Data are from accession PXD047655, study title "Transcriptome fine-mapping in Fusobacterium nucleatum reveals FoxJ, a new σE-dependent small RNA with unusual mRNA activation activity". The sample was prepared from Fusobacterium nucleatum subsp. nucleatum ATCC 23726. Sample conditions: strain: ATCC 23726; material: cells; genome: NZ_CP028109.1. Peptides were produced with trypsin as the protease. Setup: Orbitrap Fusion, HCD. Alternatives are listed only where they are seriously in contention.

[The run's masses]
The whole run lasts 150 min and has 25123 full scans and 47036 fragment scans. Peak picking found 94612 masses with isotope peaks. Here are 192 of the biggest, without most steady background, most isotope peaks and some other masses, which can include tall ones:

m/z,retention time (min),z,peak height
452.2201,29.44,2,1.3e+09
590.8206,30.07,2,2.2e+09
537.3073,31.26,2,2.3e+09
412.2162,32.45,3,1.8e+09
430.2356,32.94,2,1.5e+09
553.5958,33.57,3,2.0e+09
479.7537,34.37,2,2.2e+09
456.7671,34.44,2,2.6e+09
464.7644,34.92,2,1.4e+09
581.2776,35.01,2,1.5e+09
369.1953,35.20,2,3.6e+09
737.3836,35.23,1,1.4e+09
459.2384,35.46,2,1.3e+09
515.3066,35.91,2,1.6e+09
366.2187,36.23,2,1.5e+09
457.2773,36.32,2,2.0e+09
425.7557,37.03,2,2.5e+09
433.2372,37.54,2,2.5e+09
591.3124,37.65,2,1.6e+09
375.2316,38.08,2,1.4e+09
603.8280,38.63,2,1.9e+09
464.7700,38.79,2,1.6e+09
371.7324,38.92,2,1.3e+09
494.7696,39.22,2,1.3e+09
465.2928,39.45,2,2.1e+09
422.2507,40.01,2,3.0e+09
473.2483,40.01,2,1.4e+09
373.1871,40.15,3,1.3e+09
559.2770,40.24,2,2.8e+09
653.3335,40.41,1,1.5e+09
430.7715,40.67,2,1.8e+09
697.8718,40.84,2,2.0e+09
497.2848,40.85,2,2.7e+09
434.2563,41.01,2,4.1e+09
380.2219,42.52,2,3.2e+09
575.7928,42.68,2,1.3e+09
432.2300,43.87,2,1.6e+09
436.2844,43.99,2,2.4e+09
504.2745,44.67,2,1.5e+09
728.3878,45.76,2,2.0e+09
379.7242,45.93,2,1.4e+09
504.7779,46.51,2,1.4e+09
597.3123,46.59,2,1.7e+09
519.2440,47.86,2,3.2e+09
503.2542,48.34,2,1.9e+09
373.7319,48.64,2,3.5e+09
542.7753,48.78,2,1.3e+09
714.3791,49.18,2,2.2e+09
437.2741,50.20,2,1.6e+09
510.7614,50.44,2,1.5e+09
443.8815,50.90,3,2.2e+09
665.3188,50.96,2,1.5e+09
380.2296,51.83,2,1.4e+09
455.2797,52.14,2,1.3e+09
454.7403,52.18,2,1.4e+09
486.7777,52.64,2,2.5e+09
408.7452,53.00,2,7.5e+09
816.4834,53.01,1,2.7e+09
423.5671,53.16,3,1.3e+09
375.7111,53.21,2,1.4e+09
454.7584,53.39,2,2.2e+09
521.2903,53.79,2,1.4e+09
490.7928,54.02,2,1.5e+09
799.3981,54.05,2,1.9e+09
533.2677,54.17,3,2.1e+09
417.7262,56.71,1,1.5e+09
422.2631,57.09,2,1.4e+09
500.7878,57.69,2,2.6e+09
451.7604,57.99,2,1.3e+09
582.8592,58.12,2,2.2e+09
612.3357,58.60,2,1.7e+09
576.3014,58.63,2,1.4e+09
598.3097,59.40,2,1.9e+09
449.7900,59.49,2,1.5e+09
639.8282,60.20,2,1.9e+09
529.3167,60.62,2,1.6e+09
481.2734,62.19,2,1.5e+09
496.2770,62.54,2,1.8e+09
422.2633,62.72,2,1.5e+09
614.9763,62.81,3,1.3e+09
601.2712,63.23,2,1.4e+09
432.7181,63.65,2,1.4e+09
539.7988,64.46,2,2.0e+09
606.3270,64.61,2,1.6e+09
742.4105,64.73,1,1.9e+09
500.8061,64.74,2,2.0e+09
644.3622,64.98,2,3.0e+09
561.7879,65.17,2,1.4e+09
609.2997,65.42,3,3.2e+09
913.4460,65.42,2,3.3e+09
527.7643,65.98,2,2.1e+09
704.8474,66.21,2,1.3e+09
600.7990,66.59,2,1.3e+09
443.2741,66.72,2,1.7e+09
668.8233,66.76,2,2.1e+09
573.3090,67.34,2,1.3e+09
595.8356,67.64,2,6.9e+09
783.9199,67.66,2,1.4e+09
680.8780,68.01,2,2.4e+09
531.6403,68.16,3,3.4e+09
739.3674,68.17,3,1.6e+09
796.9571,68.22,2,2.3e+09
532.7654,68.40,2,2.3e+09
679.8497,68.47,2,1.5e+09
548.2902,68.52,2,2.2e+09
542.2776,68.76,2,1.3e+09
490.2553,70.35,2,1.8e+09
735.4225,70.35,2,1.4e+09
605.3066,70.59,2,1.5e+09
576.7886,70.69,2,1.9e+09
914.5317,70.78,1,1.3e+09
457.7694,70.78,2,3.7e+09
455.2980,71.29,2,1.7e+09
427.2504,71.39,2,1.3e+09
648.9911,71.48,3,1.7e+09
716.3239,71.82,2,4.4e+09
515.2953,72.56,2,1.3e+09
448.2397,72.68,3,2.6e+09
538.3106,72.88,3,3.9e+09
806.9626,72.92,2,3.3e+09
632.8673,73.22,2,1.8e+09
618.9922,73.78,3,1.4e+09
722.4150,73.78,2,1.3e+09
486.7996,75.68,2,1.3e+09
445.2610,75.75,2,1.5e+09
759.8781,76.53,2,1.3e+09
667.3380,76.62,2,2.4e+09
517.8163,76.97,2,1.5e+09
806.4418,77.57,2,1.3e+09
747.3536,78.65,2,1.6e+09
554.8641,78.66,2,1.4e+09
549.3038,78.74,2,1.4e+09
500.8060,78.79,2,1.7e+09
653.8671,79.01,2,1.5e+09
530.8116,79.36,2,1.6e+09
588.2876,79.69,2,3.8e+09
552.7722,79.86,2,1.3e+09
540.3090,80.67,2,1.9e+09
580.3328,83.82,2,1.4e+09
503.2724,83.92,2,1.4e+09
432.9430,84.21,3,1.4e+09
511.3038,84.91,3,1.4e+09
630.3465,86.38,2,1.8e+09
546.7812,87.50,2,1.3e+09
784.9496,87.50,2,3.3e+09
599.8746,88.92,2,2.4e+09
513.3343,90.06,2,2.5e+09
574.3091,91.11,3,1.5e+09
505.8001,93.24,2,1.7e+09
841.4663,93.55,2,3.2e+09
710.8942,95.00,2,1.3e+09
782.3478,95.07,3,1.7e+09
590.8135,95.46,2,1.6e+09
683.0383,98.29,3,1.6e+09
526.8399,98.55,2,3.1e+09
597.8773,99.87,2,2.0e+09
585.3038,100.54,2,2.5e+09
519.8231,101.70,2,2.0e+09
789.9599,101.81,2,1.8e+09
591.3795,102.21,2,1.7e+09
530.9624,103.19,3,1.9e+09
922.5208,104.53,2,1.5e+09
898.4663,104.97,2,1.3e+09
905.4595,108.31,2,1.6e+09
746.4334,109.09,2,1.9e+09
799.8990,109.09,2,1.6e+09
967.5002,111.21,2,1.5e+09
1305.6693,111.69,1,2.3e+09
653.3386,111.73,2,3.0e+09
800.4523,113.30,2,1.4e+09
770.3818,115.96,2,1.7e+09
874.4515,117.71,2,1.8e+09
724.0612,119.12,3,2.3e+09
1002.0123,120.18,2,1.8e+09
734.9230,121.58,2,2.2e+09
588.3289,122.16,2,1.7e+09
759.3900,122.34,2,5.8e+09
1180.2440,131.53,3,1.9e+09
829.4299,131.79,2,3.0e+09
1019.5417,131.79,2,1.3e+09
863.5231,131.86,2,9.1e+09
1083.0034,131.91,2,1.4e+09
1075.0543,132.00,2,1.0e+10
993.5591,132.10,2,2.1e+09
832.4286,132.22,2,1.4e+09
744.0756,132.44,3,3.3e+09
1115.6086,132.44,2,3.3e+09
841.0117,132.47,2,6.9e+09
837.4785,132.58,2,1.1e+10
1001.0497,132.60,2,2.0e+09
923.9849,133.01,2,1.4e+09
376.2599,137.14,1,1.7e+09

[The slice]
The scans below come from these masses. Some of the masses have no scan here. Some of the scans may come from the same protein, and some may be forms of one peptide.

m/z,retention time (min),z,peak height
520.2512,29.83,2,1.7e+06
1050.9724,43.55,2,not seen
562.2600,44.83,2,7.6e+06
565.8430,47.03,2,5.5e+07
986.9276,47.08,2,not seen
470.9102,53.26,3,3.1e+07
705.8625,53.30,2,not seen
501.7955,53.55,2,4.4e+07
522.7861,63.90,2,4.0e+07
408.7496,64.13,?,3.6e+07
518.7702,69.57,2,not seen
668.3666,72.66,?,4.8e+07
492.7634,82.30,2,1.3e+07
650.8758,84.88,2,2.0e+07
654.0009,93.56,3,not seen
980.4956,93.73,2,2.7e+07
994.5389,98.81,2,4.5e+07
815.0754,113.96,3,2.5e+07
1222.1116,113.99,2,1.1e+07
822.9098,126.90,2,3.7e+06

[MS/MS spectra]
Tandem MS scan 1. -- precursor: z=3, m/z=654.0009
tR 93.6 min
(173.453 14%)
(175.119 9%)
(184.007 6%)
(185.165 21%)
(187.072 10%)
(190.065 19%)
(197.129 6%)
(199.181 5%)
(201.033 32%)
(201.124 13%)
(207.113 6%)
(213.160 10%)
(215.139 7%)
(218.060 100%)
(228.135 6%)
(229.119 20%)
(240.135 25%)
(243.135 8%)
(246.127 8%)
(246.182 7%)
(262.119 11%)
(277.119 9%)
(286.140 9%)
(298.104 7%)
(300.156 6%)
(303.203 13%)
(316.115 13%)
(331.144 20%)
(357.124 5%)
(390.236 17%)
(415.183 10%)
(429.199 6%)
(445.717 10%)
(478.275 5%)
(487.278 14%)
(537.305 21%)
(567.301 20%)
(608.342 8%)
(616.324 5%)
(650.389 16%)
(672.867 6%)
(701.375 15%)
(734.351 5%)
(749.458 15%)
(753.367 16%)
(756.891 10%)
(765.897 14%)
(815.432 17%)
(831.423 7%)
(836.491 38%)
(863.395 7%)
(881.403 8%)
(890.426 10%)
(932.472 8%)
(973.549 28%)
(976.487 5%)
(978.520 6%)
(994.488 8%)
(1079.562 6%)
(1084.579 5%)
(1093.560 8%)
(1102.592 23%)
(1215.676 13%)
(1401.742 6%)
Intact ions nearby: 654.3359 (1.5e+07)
Best hit: GC(+57.02)IVEGEIEHSVIFSGVK
Probability: 0.99
From: Glucose-1-phosphate adenylyltransferase (glgC, Q8RF63)
Fragment assignments: 246.182 is y2, 303.203 is y3, 390.236 is y4, 537.305 is y5, 650.389 is y6, 749.458 is y7, 836.491 is y8, 973.549 is y9, 487.278 is y9²⁺, 1102.592 is y10, 1215.676 is y11, 608.342 is y11²⁺, 672.867 is y12²⁺, 1401.742 is y13, 701.375 is y13²⁺, 765.897 is y14²⁺, 815.432 is y15²⁺, 218.060 is b2, 331.144 is b3, 478.275 is y9-H2O²⁺, 1084.579 is y10-H2O, 756.891 is y14-H2O²⁺, 190.065 is a2, 185.165 is int. IV-CO, 187.072 is int. EG, 201.124 is int. VE-CO, 213.160 is int. IV, 215.139 is int. EI-CO, 229.119 is int. VE, 243.135 is int. EI, 286.140 is int. VEG, 298.104 is int. EGE-H2O, 300.156 is int. GEI, 316.115 is int. EGE, 415.183 is int. VEGE, 429.199 is int. EGEI

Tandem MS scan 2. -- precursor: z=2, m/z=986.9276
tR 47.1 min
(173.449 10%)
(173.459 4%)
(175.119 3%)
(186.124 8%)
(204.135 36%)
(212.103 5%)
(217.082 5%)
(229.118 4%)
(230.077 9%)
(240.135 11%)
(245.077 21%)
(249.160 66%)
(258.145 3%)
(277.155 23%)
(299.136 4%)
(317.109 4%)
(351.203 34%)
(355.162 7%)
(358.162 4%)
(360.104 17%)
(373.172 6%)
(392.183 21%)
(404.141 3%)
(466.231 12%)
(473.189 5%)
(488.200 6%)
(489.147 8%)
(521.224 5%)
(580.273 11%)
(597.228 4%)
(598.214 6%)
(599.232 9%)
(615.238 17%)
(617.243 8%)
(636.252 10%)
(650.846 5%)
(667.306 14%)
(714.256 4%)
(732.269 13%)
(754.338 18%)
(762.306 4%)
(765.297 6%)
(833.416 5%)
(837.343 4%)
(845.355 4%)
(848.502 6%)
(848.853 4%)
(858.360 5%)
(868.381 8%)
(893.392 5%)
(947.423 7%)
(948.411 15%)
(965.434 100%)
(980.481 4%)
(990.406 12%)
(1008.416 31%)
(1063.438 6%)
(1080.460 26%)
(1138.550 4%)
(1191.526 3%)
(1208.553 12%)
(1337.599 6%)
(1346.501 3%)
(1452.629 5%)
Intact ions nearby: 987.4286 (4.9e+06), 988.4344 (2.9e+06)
Best hit: YLDEDEKDPNSSNDFGK
Probability: 0.99
From: Glucose-1-phosphate adenylyltransferase (glgC, Q8RF63)
Fragment assignments: 204.135 is y2, 351.203 is y3, 466.231 is y4, 580.273 is y5, 667.306 is y6, 754.338 is y7, 868.381 is y8, 965.434 is y9, 1080.460 is y10, 1208.553 is y11, 1337.599 is y12, 1452.629 is y13, 848.853 is y15²⁺, 277.155 is b2, 392.183 is b3, 521.224 is b4, 636.252 is b5, 765.297 is b6, 893.392 is b7, 1008.416 is b8, 186.124 is y2-H2O, 947.423 is y9-H2O, 948.411 is y9-NH3, 1063.438 is y10-NH3, 1191.526 is y11-NH3, 990.406 is b8-H2O, 249.160 is a2, 212.103 is int. PN, 217.082 is int. DE-CO, 229.118 is int. LD, 230.077 is int. ND, 240.135 is int. EK-H2O, 245.077 is int. DE, 258.145 is int. EK, 299.136 is int. PNS, 317.109 is int. SND, 355.162 is int. DEK-H2O, 358.162 is int. LDE, 360.104 is int. DED, 373.172 is int. DEK, 404.141 is int. SSND, 473.189 is int. LDED, 488.200 is int. DEKD, 489.147 is int. DEDE, 615.238 is int. PNSSND

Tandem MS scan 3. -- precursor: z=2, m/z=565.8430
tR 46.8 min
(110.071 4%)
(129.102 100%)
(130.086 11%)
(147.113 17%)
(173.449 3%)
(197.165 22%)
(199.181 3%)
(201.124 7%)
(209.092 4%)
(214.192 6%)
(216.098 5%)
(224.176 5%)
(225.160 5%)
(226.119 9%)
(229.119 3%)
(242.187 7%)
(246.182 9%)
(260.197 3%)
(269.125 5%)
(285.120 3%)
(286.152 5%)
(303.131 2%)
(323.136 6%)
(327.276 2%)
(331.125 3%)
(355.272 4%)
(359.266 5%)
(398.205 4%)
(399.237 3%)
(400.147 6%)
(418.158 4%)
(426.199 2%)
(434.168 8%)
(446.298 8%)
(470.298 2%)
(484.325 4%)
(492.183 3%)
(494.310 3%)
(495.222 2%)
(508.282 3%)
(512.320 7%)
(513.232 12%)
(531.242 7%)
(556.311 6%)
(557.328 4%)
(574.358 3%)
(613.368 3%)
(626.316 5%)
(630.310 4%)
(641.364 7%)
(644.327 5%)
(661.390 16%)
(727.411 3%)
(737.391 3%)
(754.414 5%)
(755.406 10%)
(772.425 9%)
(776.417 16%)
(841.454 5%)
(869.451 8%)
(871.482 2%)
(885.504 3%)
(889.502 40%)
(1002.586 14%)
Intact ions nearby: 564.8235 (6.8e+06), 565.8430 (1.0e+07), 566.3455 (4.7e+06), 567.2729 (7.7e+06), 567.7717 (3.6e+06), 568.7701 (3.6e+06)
Best hit: KIIDSQSLVK
Probability: 0.99
From: Glucose-1-phosphate adenylyltransferase (glgC, Q8RF63)
Fragment assignments: 147.113 is y1, 246.182 is y2, 359.266 is y3, 446.298 is y4, 574.358 is y5, 661.390 is y6, 776.417 is y7, 889.502 is y8, 1002.586 is y9, 242.187 is b2, 355.272 is b3, 470.298 is b4, 557.328 is b5, 772.425 is b7, 885.504 is b8, 129.102 is y1-H2O, 130.086 is y1-NH3, 871.482 is y8-H2O, 224.176 is b2-H2O, 225.160 is b2-NH3, 754.414 is b7-H2O, 214.192 is a2, 327.276 is a3, 201.124 is int. SL, 216.098 is int. SQ, 229.119 is int. ID, 285.120 is int. SQS-H2O, 303.131 is int. SQS, 331.125 is int. DSQ, 418.158 is int. DSQS
Another precursor seems to contribute: ERLLENNKI (2+, m/z 564.82): 260.197 is y2, 286.152 is b2, 399.237 is b3, 512.320 is b4, 641.364 is b5, 755.406 is b6, 869.451 is b7

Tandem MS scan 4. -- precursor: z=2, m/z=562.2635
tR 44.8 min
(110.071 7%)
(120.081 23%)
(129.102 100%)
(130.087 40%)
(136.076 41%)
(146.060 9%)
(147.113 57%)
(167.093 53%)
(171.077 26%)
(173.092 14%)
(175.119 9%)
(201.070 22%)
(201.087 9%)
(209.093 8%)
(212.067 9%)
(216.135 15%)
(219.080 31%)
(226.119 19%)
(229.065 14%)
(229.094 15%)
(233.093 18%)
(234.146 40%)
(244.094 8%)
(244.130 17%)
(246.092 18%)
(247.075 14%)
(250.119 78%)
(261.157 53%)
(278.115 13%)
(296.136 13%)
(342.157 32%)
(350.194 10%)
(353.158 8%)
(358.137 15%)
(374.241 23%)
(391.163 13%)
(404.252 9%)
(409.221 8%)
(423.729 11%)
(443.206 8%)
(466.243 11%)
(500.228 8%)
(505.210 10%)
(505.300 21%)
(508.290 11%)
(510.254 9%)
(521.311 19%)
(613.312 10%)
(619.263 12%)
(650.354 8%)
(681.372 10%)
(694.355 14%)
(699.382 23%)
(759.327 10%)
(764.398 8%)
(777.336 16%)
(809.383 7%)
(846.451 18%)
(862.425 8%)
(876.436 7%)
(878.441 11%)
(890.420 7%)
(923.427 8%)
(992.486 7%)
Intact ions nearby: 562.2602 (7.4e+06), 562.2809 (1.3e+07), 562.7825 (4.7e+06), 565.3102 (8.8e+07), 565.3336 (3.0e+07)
Best hit: MNNNEFINK
Probability: 0.99
From: Uncharacterized protein (HMPREF0397_1381, D5RDU6)
Fragment assignments: 147.113 is y1, 261.157 is y2, 374.241 is y3, 521.311 is y4, 650.354 is y5, 764.398 is y6, 878.441 is y7, 992.486 is y8, 246.092 is b2, 129.102 is y1-H2O, 130.087 is y1-NH3, 244.130 is y2-NH3, 229.065 is b2-NH3, 358.137 is int. NNE, 391.163 is int. NEF, 505.210 is int. NNEF, 120.081 is F immonium

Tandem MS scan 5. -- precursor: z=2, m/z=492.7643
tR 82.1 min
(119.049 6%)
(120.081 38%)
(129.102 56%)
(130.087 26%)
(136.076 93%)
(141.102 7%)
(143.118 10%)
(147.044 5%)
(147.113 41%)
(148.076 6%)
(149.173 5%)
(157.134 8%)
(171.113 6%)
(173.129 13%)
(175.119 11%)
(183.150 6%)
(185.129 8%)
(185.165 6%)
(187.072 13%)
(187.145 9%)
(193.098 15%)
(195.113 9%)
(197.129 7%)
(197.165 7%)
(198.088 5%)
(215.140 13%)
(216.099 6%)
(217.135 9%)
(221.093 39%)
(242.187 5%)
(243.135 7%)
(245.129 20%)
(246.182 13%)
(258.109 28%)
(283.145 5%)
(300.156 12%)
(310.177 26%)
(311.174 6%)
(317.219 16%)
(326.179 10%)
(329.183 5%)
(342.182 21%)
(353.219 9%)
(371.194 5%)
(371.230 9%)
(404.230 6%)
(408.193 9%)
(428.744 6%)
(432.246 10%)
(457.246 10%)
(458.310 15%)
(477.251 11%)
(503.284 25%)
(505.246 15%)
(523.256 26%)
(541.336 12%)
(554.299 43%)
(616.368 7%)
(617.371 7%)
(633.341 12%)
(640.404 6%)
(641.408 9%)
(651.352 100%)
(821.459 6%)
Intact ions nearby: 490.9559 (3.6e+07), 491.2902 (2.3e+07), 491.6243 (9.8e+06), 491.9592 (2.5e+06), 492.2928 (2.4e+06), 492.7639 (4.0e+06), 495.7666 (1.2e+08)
Best hit: YGLPPFYK
Probability: 0.99
From: Uncharacterized protein (HMPREF0397_1381, D5RDU6)
Fragment assignments: 147.113 is y1, 310.177 is y2, 457.246 is y3, 554.299 is y4, 651.352 is y5, 326.179 is y5²⁺, 821.459 is y7, 221.093 is b2, 129.102 is y1-H2O, 130.087 is y1-NH3, 193.098 is a2, 143.118 is int. GL-CO, 171.113 is int. GL, 195.113 is int. PP, 217.135 is int. PF-CO, 245.129 is int. PF, 342.182 is int. PPF, 408.193 is int. PFY, 505.246 is int. PPFY, 120.081 is F immonium, 136.076 is Y immonium

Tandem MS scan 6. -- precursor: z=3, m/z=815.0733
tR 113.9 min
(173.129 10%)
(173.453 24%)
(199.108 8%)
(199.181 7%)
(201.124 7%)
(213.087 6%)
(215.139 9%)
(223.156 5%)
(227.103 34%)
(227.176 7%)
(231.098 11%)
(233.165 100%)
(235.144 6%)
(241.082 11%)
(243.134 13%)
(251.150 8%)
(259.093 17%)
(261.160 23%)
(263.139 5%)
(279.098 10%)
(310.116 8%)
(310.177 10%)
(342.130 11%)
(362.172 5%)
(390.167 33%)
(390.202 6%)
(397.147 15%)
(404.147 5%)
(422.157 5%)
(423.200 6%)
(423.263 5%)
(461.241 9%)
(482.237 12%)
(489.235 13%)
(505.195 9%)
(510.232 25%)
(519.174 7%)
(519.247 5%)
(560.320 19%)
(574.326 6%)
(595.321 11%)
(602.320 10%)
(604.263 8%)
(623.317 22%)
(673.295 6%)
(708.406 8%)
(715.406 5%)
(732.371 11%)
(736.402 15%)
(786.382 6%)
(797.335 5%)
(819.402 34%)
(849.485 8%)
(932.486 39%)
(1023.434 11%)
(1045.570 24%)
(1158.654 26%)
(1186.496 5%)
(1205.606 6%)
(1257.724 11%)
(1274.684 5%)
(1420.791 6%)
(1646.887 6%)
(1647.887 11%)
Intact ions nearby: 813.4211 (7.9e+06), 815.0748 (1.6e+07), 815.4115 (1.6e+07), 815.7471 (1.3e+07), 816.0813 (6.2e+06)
Best hit: FIEEYDPEYVLILSGDHIYK
Probability: 0.99
From: Glucose-1-phosphate adenylyltransferase (glgC, Q8RF63)
Fragment assignments: 310.177 is y2, 423.263 is y3, 560.320 is y4, 732.371 is y6, 819.402 is y7, 932.486 is y8, 1045.570 is y9, 1158.654 is y10, 1257.724 is y11, 1420.791 is y12, 1646.887 is y14, 261.160 is b2, 390.202 is b3, 519.247 is b4, 797.335 is b6, 1023.434 is b8, 1186.496 is b9, 233.165 is a2, 173.129 is int. LS-CO, 199.108 is int. PE-CO, 199.181 is int. LI-CO, 201.124 is int. LS, 213.087 is int. DP, 215.139 is int. IE-CO, 223.156 is int. HI-CO, 227.103 is int. PE, 227.176 is int. LI, 231.098 is int. EE-CO, 235.144 is int. YV-CO, 241.082 is int. EE-H2O, 243.134 is int. IE, 251.150 is int. HI, 259.093 is int. EE, 263.139 is int. YV, 279.098 is int. YD, 310.116 is int. GDH, 342.130 is int. DPE, 390.167 is int. PEY, 397.147 is int. SGDH, 404.147 is int. EEY-H2O, 422.157 is int. EEY, 423.200 is int. GDHI, 489.235 is int. PEYV, 505.195 is int. EYDP, 602.320 is int. PEYVL, 715.406 is int. PEYVLI, 1647.887 is y14+i

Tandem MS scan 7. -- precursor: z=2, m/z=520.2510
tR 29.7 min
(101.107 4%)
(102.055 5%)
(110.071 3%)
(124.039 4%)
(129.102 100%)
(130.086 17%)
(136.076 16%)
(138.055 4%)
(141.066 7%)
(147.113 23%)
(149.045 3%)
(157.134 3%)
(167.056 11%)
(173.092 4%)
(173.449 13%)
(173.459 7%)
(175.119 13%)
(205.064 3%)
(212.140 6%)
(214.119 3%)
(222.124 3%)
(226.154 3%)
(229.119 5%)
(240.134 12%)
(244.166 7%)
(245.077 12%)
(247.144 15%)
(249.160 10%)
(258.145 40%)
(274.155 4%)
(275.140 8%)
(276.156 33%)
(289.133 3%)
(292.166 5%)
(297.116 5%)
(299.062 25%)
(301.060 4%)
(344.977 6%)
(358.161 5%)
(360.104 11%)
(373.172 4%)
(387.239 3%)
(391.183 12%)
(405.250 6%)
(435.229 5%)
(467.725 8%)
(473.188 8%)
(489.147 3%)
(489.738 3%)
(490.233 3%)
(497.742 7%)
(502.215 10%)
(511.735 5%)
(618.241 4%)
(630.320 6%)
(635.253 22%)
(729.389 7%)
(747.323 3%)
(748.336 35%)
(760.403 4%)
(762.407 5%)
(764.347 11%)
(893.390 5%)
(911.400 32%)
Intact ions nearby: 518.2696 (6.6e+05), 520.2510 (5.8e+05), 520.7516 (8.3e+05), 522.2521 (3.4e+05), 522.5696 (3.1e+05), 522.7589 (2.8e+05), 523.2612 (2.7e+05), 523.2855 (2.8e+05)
Best hit: KYLDEDEK
Probability: 0.99
From: Glucose-1-phosphate adenylyltransferase (glgC, Q8RF63)
Fragment assignments: 147.113 is y1, 276.156 is y2, 391.183 is y3, 635.253 is y5, 748.336 is y6, 911.400 is y7, 292.166 is b2, 405.250 is b3, 764.347 is b6, 893.390 is b7, 129.102 is y1-H2O, 130.086 is y1-NH3, 258.145 is y2-H2O, 373.172 is y3-H2O, 502.215 is y4-H2O, 274.155 is b2-H2O, 275.140 is b2-NH3, 387.239 is b3-H2O, 747.323 is b6-NH3, 101.107 is a1, 511.735 is p-NH3²⁺, 229.119 is int. LD, 245.077 is int. DE, 358.161 is int. LDE, 360.104 is int. DED, 473.188 is int. LDED, 489.147 is int. DEDE, 102.055 is E immonium, 136.076 is Y immonium

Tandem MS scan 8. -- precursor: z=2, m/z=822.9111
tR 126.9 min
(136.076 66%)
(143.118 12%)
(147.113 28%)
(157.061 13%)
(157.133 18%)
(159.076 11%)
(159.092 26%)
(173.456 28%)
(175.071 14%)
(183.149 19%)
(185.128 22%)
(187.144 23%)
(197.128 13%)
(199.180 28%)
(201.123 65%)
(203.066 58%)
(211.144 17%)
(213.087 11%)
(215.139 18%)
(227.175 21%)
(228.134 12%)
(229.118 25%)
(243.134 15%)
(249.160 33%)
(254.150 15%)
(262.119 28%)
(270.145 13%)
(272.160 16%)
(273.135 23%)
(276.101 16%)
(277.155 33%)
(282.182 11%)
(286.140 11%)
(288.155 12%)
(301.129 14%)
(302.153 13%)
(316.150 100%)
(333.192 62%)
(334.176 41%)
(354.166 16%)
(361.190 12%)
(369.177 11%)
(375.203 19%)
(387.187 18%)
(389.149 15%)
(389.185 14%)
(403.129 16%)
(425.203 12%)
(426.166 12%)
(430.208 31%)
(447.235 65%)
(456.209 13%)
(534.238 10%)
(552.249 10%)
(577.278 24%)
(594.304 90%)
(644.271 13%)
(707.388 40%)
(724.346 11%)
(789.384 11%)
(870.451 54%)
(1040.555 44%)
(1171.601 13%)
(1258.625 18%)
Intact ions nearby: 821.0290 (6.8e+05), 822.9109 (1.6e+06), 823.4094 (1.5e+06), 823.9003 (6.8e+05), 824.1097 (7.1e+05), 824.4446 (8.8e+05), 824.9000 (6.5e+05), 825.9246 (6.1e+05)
Best hit: SDLASMGIYIFNWK
Probability: 0.99
From: Glucose-1-phosphate adenylyltransferase (glgC, Q8RF63)
Fragment assignments: 147.113 is y1, 333.192 is y2, 447.235 is y3, 594.304 is y4, 707.388 is y5, 870.451 is y6, 1040.555 is y8, 1171.601 is y9, 1258.625 is y10, 203.066 is b2, 316.150 is b3, 387.187 is b4, 430.208 is y3-NH3, 577.278 is y4-NH3, 369.177 is b4-H2O, 456.209 is b5-H2O, 644.271 is b7-H2O, 175.071 is a2, 288.155 is a3, 157.133 is int. LA-CO, 159.076 is int. AS, 185.128 is int. LA, 201.123 is int. DL-CO, 229.118 is int. DL, 249.160 is int. IY-CO, 254.150 is int. LAS-H2O, 262.119 is int. FN, 272.160 is int. LAS, 273.135 is int. NW-CO, 276.101 is int. SMG, 277.155 is int. IY, 301.129 is int. NW, 302.153 is int. MGI, 334.176 is int. GIY, 375.203 is int. IFN, 389.185 is int. SMGI, 136.076 is Y immonium, 159.092 is W immonium

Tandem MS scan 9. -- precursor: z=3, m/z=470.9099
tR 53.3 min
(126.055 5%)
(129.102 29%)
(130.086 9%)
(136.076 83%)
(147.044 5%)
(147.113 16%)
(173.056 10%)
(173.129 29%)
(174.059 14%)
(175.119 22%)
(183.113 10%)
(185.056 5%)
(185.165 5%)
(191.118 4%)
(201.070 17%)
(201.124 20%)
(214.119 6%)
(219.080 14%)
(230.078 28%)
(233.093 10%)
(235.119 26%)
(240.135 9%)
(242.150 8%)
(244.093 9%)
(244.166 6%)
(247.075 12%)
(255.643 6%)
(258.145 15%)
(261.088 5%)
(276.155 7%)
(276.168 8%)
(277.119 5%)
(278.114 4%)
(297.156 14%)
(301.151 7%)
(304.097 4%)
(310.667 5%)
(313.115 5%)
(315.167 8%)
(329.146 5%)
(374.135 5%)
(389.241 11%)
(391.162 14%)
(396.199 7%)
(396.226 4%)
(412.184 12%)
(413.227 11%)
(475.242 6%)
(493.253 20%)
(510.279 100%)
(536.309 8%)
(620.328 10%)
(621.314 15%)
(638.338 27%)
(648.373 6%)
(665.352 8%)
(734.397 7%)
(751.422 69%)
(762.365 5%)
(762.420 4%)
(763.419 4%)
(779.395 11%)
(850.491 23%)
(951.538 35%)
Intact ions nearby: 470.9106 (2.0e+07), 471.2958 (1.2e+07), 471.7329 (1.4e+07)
Best hit: MDGGVTVLQPHTR
Probability: 0.99
From: Glucose-1-phosphate adenylyltransferase (glgC, Q8RF63)
Fragment assignments: 175.119 is y1, 276.168 is y2, 413.227 is y3, 510.279 is y4, 255.643 is y4²⁺, 638.338 is y5, 751.422 is y6, 850.491 is y7, 951.538 is y8, 247.075 is b2, 304.097 is b3, 396.199 is y3-NH3, 493.253 is y4-NH3, 620.328 is y5-H2O, 621.314 is y5-NH3, 310.667 is y5-H2O²⁺, 734.397 is y6-NH3, 219.080 is a2, 173.056 is int. DG, 173.129 is int. VT-CO, 183.113 is int. VT-H2O, 201.124 is int. VT, 214.119 is int. GGV, 230.078 is int. DGG, 235.119 is int. PH, 240.135 is int. GVT-H2O, 242.150 is int. LQ, 258.145 is int. GVT, 315.167 is int. GGVT, 329.146 is int. DGGV

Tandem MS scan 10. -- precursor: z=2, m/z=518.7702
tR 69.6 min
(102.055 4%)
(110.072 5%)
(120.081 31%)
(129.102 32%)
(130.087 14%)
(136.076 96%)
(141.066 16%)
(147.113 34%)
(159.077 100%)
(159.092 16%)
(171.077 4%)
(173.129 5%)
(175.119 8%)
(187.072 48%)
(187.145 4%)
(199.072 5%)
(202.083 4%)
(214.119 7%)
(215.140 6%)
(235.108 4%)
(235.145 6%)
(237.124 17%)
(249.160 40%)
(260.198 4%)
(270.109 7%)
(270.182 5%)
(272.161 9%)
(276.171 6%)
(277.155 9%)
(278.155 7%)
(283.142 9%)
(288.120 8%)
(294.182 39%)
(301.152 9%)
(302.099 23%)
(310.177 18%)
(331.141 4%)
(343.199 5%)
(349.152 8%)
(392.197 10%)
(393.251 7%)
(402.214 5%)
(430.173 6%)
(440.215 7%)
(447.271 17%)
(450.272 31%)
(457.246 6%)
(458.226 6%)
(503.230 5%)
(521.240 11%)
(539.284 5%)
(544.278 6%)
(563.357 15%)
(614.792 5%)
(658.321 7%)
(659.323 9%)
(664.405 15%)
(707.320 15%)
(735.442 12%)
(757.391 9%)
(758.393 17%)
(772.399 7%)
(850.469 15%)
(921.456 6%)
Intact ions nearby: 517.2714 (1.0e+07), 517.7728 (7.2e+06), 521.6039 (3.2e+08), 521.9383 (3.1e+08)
Best hit: DADATIGVFK
Probability: 0.99
From: Glucose-1-phosphate adenylyltransferase (glgC, Q8RF63)
Fragment assignments: 147.113 is y1, 294.182 is y2, 393.251 is y3, 450.272 is y4, 563.357 is y5, 664.405 is y6, 735.442 is y7, 850.469 is y8, 187.072 is b2, 302.099 is b3, 129.102 is y1-H2O, 130.087 is y1-NH3, 276.171 is y2-H2O, 277.155 is y2-NH3, 159.077 is a2, 187.145 is int. TI-CO, 215.140 is int. TI, 270.109 is int. DAT-H2O, 270.182 is int. IGV, 272.161 is int. TIG, 288.120 is int. DAT, 343.199 is int. ATIG, 120.081 is F immonium
Another precursor seems to contribute: LYVNSFYK (2+, m/z 517.27): 310.177 is y2, 457.246 is y3, 544.278 is y4, 658.321 is y5, 757.391 is y6

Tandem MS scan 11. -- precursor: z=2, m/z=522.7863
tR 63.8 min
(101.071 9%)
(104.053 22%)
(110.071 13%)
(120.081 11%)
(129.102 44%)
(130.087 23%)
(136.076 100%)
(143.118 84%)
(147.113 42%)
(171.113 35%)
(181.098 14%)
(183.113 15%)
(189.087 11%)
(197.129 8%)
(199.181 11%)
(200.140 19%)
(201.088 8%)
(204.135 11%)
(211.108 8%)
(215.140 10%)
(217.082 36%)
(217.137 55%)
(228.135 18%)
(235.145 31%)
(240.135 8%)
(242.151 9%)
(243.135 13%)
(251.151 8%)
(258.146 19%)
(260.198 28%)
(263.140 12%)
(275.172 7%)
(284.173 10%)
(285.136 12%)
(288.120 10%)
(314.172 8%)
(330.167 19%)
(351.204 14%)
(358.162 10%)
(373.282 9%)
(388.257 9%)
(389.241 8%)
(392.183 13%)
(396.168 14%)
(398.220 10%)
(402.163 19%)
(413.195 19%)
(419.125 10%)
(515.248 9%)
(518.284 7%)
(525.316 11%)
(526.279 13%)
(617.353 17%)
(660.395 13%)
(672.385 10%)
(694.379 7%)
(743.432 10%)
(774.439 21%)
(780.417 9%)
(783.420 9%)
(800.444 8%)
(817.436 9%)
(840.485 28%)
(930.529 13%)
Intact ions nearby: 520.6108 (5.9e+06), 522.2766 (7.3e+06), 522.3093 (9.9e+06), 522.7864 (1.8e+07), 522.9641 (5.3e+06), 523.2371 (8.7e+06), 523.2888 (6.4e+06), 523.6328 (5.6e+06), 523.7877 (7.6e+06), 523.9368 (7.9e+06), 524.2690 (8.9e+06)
Best hit: MLQFHIQK
Probability: 0.99
From: Glucose-1-phosphate adenylyltransferase (glgC, Q8RF63)
Fragment assignments: 147.113 is y1, 275.172 is y2, 388.257 is y3, 525.316 is y4, 672.385 is y5, 800.444 is y6, 129.102 is y1-H2O, 130.087 is y1-NH3, 258.146 is y2-NH3, 783.420 is y6-NH3, 217.137 is a2, 398.220 is int. FHI, 413.195 is int. QFH, 526.279 is int. LQFH, 101.071 is Q immonium, 104.053 is M immonium, 110.071 is H immonium, 120.081 is F immonium
Another precursor seems to contribute: LGVNSAEIIK (2+, m/z 522.31): 171.113 is b2, 260.198 is y2, 373.282 is y3, 660.395 is y6, 774.439 is y7, 930.529 is y9

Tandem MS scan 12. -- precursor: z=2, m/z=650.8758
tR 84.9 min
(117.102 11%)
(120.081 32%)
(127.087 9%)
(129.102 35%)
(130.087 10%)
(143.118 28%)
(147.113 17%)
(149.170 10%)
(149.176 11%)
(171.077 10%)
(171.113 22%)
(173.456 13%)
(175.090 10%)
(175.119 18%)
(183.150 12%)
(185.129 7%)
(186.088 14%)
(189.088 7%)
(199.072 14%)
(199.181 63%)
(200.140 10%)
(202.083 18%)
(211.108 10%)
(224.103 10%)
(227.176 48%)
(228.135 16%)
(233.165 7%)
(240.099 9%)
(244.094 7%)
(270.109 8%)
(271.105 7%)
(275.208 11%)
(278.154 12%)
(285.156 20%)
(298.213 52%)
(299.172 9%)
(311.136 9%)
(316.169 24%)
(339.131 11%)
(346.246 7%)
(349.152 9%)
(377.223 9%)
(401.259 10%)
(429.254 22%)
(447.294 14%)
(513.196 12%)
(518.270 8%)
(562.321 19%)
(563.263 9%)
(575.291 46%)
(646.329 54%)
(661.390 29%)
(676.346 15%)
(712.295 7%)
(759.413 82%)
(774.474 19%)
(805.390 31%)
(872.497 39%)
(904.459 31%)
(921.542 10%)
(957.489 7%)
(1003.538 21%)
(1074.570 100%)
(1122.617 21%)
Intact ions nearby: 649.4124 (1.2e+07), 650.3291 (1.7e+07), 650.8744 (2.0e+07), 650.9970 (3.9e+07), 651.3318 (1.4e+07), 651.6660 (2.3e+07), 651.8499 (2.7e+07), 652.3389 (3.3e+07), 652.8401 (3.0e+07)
Best hit: IIAMILAGGQGTR
Probability: 0.99
From: Glucose-1-phosphate adenylyltransferase (glgC, Q8RF63)
Fragment assignments: 175.119 is y1, 518.270 is y5, 575.291 is y6, 646.329 is y7, 759.413 is y8, 872.497 is y9, 1003.538 is y10, 1074.570 is y11, 227.176 is b2, 298.213 is b3, 429.254 is b4, 199.181 is a2, 401.259 is a4, 185.129 is int. IA, 186.088 is int. GQ, 299.172 is int. LAGG, 316.169 is int. IAM
Another precursor seems to contribute: ESANEQAVSNFLVDTAKK (3+, m/z 651.00): 147.113 is y1, 275.208 is y2, 346.246 is y3, 447.294 is y4, 562.321 is y5, 661.390 is y6, 774.474 is y7, 921.542 is y8, 1122.617 is y10

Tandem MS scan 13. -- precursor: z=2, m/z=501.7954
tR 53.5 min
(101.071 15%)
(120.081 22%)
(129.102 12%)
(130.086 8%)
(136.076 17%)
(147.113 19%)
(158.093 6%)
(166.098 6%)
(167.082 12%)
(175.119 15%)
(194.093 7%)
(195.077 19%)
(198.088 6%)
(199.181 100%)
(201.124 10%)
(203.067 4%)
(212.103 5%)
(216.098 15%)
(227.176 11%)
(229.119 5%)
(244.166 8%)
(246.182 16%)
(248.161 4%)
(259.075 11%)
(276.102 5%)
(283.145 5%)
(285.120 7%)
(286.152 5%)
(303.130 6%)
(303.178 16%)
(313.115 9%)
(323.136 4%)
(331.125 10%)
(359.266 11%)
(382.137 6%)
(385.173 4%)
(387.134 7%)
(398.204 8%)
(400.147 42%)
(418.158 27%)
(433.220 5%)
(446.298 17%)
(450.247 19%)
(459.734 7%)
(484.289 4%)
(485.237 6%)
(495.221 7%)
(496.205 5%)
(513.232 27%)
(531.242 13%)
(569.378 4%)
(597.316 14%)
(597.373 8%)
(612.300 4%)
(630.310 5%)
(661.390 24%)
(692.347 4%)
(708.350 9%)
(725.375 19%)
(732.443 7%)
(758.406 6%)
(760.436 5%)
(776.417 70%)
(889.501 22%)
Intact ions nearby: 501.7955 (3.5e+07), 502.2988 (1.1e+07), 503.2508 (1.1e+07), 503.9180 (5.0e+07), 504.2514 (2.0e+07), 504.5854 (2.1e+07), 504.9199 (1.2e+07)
Against scan 3, the neutral mass is about 128.10 Da lighter. Recurring here: scan 3's y1, y2, y3, y4, y6, y7 and y8. Moved by the same mass: scan 3's b3 to 227.176 (b2 here).
Best hit: IIDSQSLVK
Probability: 0.99
From: Glucose-1-phosphate adenylyltransferase (glgC, Q8RF63)
Fragment assignments: 147.113 is y1, 246.182 is y2, 359.266 is y3, 446.298 is y4, 661.390 is y6, 776.417 is y7, 889.501 is y8, 227.176 is b2, 129.102 is y1-H2O, 130.086 is y1-NH3, 758.406 is y7-H2O, 199.181 is a2, 285.120 is int. SQS-H2O, 303.130 is int. SQS, 313.115 is int. DSQ-H2O, 331.125 is int. DSQ, 418.158 is int. DSQS, 101.071 is Q immonium
Another precursor seems to contribute: QM(+15.99)QFFGAR (2+, m/z 500.74): 175.119 is y1, 276.102 is b2, 303.178 is y3, 450.247 is y4, 597.316 is y5, 725.375 is y6

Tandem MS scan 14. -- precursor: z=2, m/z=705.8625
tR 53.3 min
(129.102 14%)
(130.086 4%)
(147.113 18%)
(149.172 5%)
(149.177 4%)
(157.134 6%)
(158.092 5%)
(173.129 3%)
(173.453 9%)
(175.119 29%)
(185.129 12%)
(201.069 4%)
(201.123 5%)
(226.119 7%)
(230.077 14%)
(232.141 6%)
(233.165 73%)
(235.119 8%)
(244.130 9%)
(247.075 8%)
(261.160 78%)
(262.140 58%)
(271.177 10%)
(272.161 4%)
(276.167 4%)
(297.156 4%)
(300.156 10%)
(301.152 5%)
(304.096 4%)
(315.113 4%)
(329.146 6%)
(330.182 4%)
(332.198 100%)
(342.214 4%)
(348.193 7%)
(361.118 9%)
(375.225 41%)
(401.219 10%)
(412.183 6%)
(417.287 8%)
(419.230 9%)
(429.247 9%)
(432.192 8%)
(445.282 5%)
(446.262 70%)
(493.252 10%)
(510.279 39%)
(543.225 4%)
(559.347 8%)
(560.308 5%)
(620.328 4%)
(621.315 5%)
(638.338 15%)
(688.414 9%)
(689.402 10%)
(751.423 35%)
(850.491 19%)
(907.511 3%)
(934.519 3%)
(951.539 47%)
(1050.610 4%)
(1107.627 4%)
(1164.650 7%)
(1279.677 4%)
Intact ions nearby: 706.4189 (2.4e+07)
Same neutral mass as scan 9, at another charge and at about the same time. The peaks in common include that scan's b3, y1, y2, y4, y5, y6, y7 and y8.
Best hit: MDGGVTVLQPHTR
Probability: 0.99
From: Glucose-1-phosphate adenylyltransferase (glgC, Q8RF63)
Fragment assignments: 175.119 is y1, 276.167 is y2, 510.279 is y4, 638.338 is y5, 751.423 is y6, 850.491 is y7, 951.539 is y8, 1050.610 is y9, 1107.627 is y10, 1164.650 is y11, 1279.677 is y12, 247.075 is b2, 304.096 is b3, 361.118 is b4, 158.092 is y1-NH3, 493.252 is y4-NH3, 620.328 is y5-H2O, 621.315 is y5-NH3, 934.519 is y8-NH3, 543.225 is b6-H2O, 230.077 is int. DGG, 329.146 is int. DGGV

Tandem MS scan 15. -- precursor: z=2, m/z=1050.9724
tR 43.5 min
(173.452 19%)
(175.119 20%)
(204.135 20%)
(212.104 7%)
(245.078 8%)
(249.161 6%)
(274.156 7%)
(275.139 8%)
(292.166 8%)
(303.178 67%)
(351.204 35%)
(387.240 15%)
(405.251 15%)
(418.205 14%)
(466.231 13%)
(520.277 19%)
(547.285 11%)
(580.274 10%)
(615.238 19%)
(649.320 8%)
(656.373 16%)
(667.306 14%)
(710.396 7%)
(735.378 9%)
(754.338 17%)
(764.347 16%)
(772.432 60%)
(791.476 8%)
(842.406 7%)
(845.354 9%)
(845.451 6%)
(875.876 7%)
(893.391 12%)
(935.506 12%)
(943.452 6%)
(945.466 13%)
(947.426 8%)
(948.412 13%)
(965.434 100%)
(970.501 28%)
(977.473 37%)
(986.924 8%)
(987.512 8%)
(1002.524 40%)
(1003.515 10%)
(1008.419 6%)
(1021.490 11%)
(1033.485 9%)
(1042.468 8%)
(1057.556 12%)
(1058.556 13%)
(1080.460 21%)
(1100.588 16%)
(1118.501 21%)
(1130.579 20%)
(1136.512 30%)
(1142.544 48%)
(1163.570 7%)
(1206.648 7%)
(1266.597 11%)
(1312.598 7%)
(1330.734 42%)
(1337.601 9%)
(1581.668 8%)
Against scan 2, this peptide measures about 128.09 Da heavier. Recurring here: that scan's y3, y4, y5, y6, y7, y9, y10 and y12. Shifted by that mass: scan 2's b2 to 405.251 (b3 here), b3 to 520.277 (b4 here), b4 to 649.320 (b5 here), b5 to 764.347 (b6 here), b6 to 893.391 (b7 here).
Best hit: KYLDEDEKDPNSSNDFGK
Probability: 0.99
From: Glucose-1-phosphate adenylyltransferase (glgC, Q8RF63)
Fragment assignments: 204.135 is y2, 351.204 is y3, 466.231 is y4, 580.274 is y5, 667.306 is y6, 754.338 is y7, 965.434 is y9, 1080.460 is y10, 1337.601 is y12, 1581.668 is y14, 986.924 is y17²⁺, 292.166 is b2, 405.251 is b3, 520.277 is b4, 649.320 is b5, 764.347 is b6, 893.391 is b7, 1021.490 is b8, 1136.512 is b9, 875.876 is b15²⁺, 947.426 is y9-H2O, 948.412 is y9-NH3, 274.156 is b2-H2O, 275.139 is b2-NH3, 387.240 is b3-H2O, 1118.501 is b9-H2O, 1042.468 is p-NH3²⁺, 212.104 is int. PN, 245.078 is int. DE, 615.238 is int. PNSSND

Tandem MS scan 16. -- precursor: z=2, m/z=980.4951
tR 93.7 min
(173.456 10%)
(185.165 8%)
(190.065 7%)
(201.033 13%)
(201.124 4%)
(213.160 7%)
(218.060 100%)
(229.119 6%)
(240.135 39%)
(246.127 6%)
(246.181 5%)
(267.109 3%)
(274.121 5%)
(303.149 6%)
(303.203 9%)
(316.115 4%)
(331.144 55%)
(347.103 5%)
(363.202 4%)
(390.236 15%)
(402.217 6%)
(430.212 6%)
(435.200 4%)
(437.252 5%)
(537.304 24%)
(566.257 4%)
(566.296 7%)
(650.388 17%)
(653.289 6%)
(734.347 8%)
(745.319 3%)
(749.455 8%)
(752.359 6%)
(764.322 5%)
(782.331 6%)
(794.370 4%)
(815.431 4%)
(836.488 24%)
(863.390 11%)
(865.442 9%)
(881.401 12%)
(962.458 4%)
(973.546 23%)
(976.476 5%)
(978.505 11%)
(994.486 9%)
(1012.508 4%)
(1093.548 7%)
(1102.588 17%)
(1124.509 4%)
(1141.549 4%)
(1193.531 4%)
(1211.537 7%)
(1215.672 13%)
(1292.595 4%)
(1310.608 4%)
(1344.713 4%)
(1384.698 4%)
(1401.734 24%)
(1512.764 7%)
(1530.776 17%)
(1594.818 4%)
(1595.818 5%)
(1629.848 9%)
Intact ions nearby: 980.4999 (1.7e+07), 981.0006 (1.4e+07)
The same neutral mass as scan 1, in a different charge state and at about the same time. The peaks in common include scan 1's y6, y7, y8, y9, y10, y11, y13 and y15²⁺.
Best hit: GC(+57.02)IVEGEIEHSVIFSGVK
Probability: 0.99
From: Glucose-1-phosphate adenylyltransferase (glgC, Q8RF63)
Fragment assignments: 246.181 is y2, 303.203 is y3, 390.236 is y4, 537.304 is y5, 650.388 is y6, 749.455 is y7, 836.488 is y8, 973.546 is y9, 1102.588 is y10, 1215.672 is y11, 1344.713 is y12, 1401.734 is y13, 1530.776 is y14, 1629.848 is y15, 815.431 is y15²⁺, 218.060 is b2, 331.144 is b3, 430.212 is b4, 745.319 is b7, 1124.509 is b10, 1211.537 is b11, 1310.608 is b12, 1512.764 is y14-H2O, 1193.531 is b11-H2O, 1292.595 is b12-H2O, 190.065 is a2, 303.149 is a3, 402.217 is a4, 185.165 is int. IV-CO, 201.124 is int. VE-CO, 213.160 is int. IV, 229.119 is int. VE, 246.127 is int. C(+57.02)I-CO, 267.109 is int. EH, 274.121 is int. C(+57.02)I, 316.115 is int. EGE, 437.252 is int. HSVI

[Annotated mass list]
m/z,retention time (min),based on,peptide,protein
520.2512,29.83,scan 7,KYLDEDEK,glgC
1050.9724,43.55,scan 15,KYLDEDEKDPNSSNDFGK,glgC
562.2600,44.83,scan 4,MNNNEFINK,Uncharacterized protein (D5RDU6)
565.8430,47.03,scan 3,KIIDSQSLVK,glgC
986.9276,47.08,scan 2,YLDEDEKDPNSSNDFGK,glgC
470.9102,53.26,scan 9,MDGGVTVLQPHTR,glgC
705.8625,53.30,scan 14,MDGGVTVLQPHTR,glgC
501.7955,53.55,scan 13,IIDSQSLVK,glgC
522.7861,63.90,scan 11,MLQFHIQK,glgC
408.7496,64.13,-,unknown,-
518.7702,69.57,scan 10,DADATIGVFK,glgC
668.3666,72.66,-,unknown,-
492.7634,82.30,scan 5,YGLPPFYK,Uncharacterized protein (D5RDU6)
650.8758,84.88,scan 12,IIAMILAGGQGTR,glgC
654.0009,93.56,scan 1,GC(+57.02)IVEGEIEHSVIFSGVK,glgC
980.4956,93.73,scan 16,GC(+57.02)IVEGEIEHSVIFSGVK,glgC
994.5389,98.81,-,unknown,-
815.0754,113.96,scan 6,FIEEYDPEYVLILSGDHIYK,glgC
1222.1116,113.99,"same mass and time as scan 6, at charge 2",FIEEYDPEYVLILSGDHIYK,glgC
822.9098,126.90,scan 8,SDLASMGIYIFNWK,glgC

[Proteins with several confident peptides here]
- Scans 1, 2, 3, 6, 7, 8, 9, 10, 11, 12, 13, 14, 15 and 16: 12 peptides of Glucose-1-phosphate adenylyltransferase (glgC, Q8RF63). These scans cover residues 8-20, 83-95, 116-135, 141-158, 190-203, 207-224, 304-321 and 375-384 of its 384 residues.
- Scans 4 and 5: 2 peptides of Uncharacterized protein (HMPREF0397_1381, D5RDU6). These scans cover residues 1-9 and 96-103 of its 139 residues.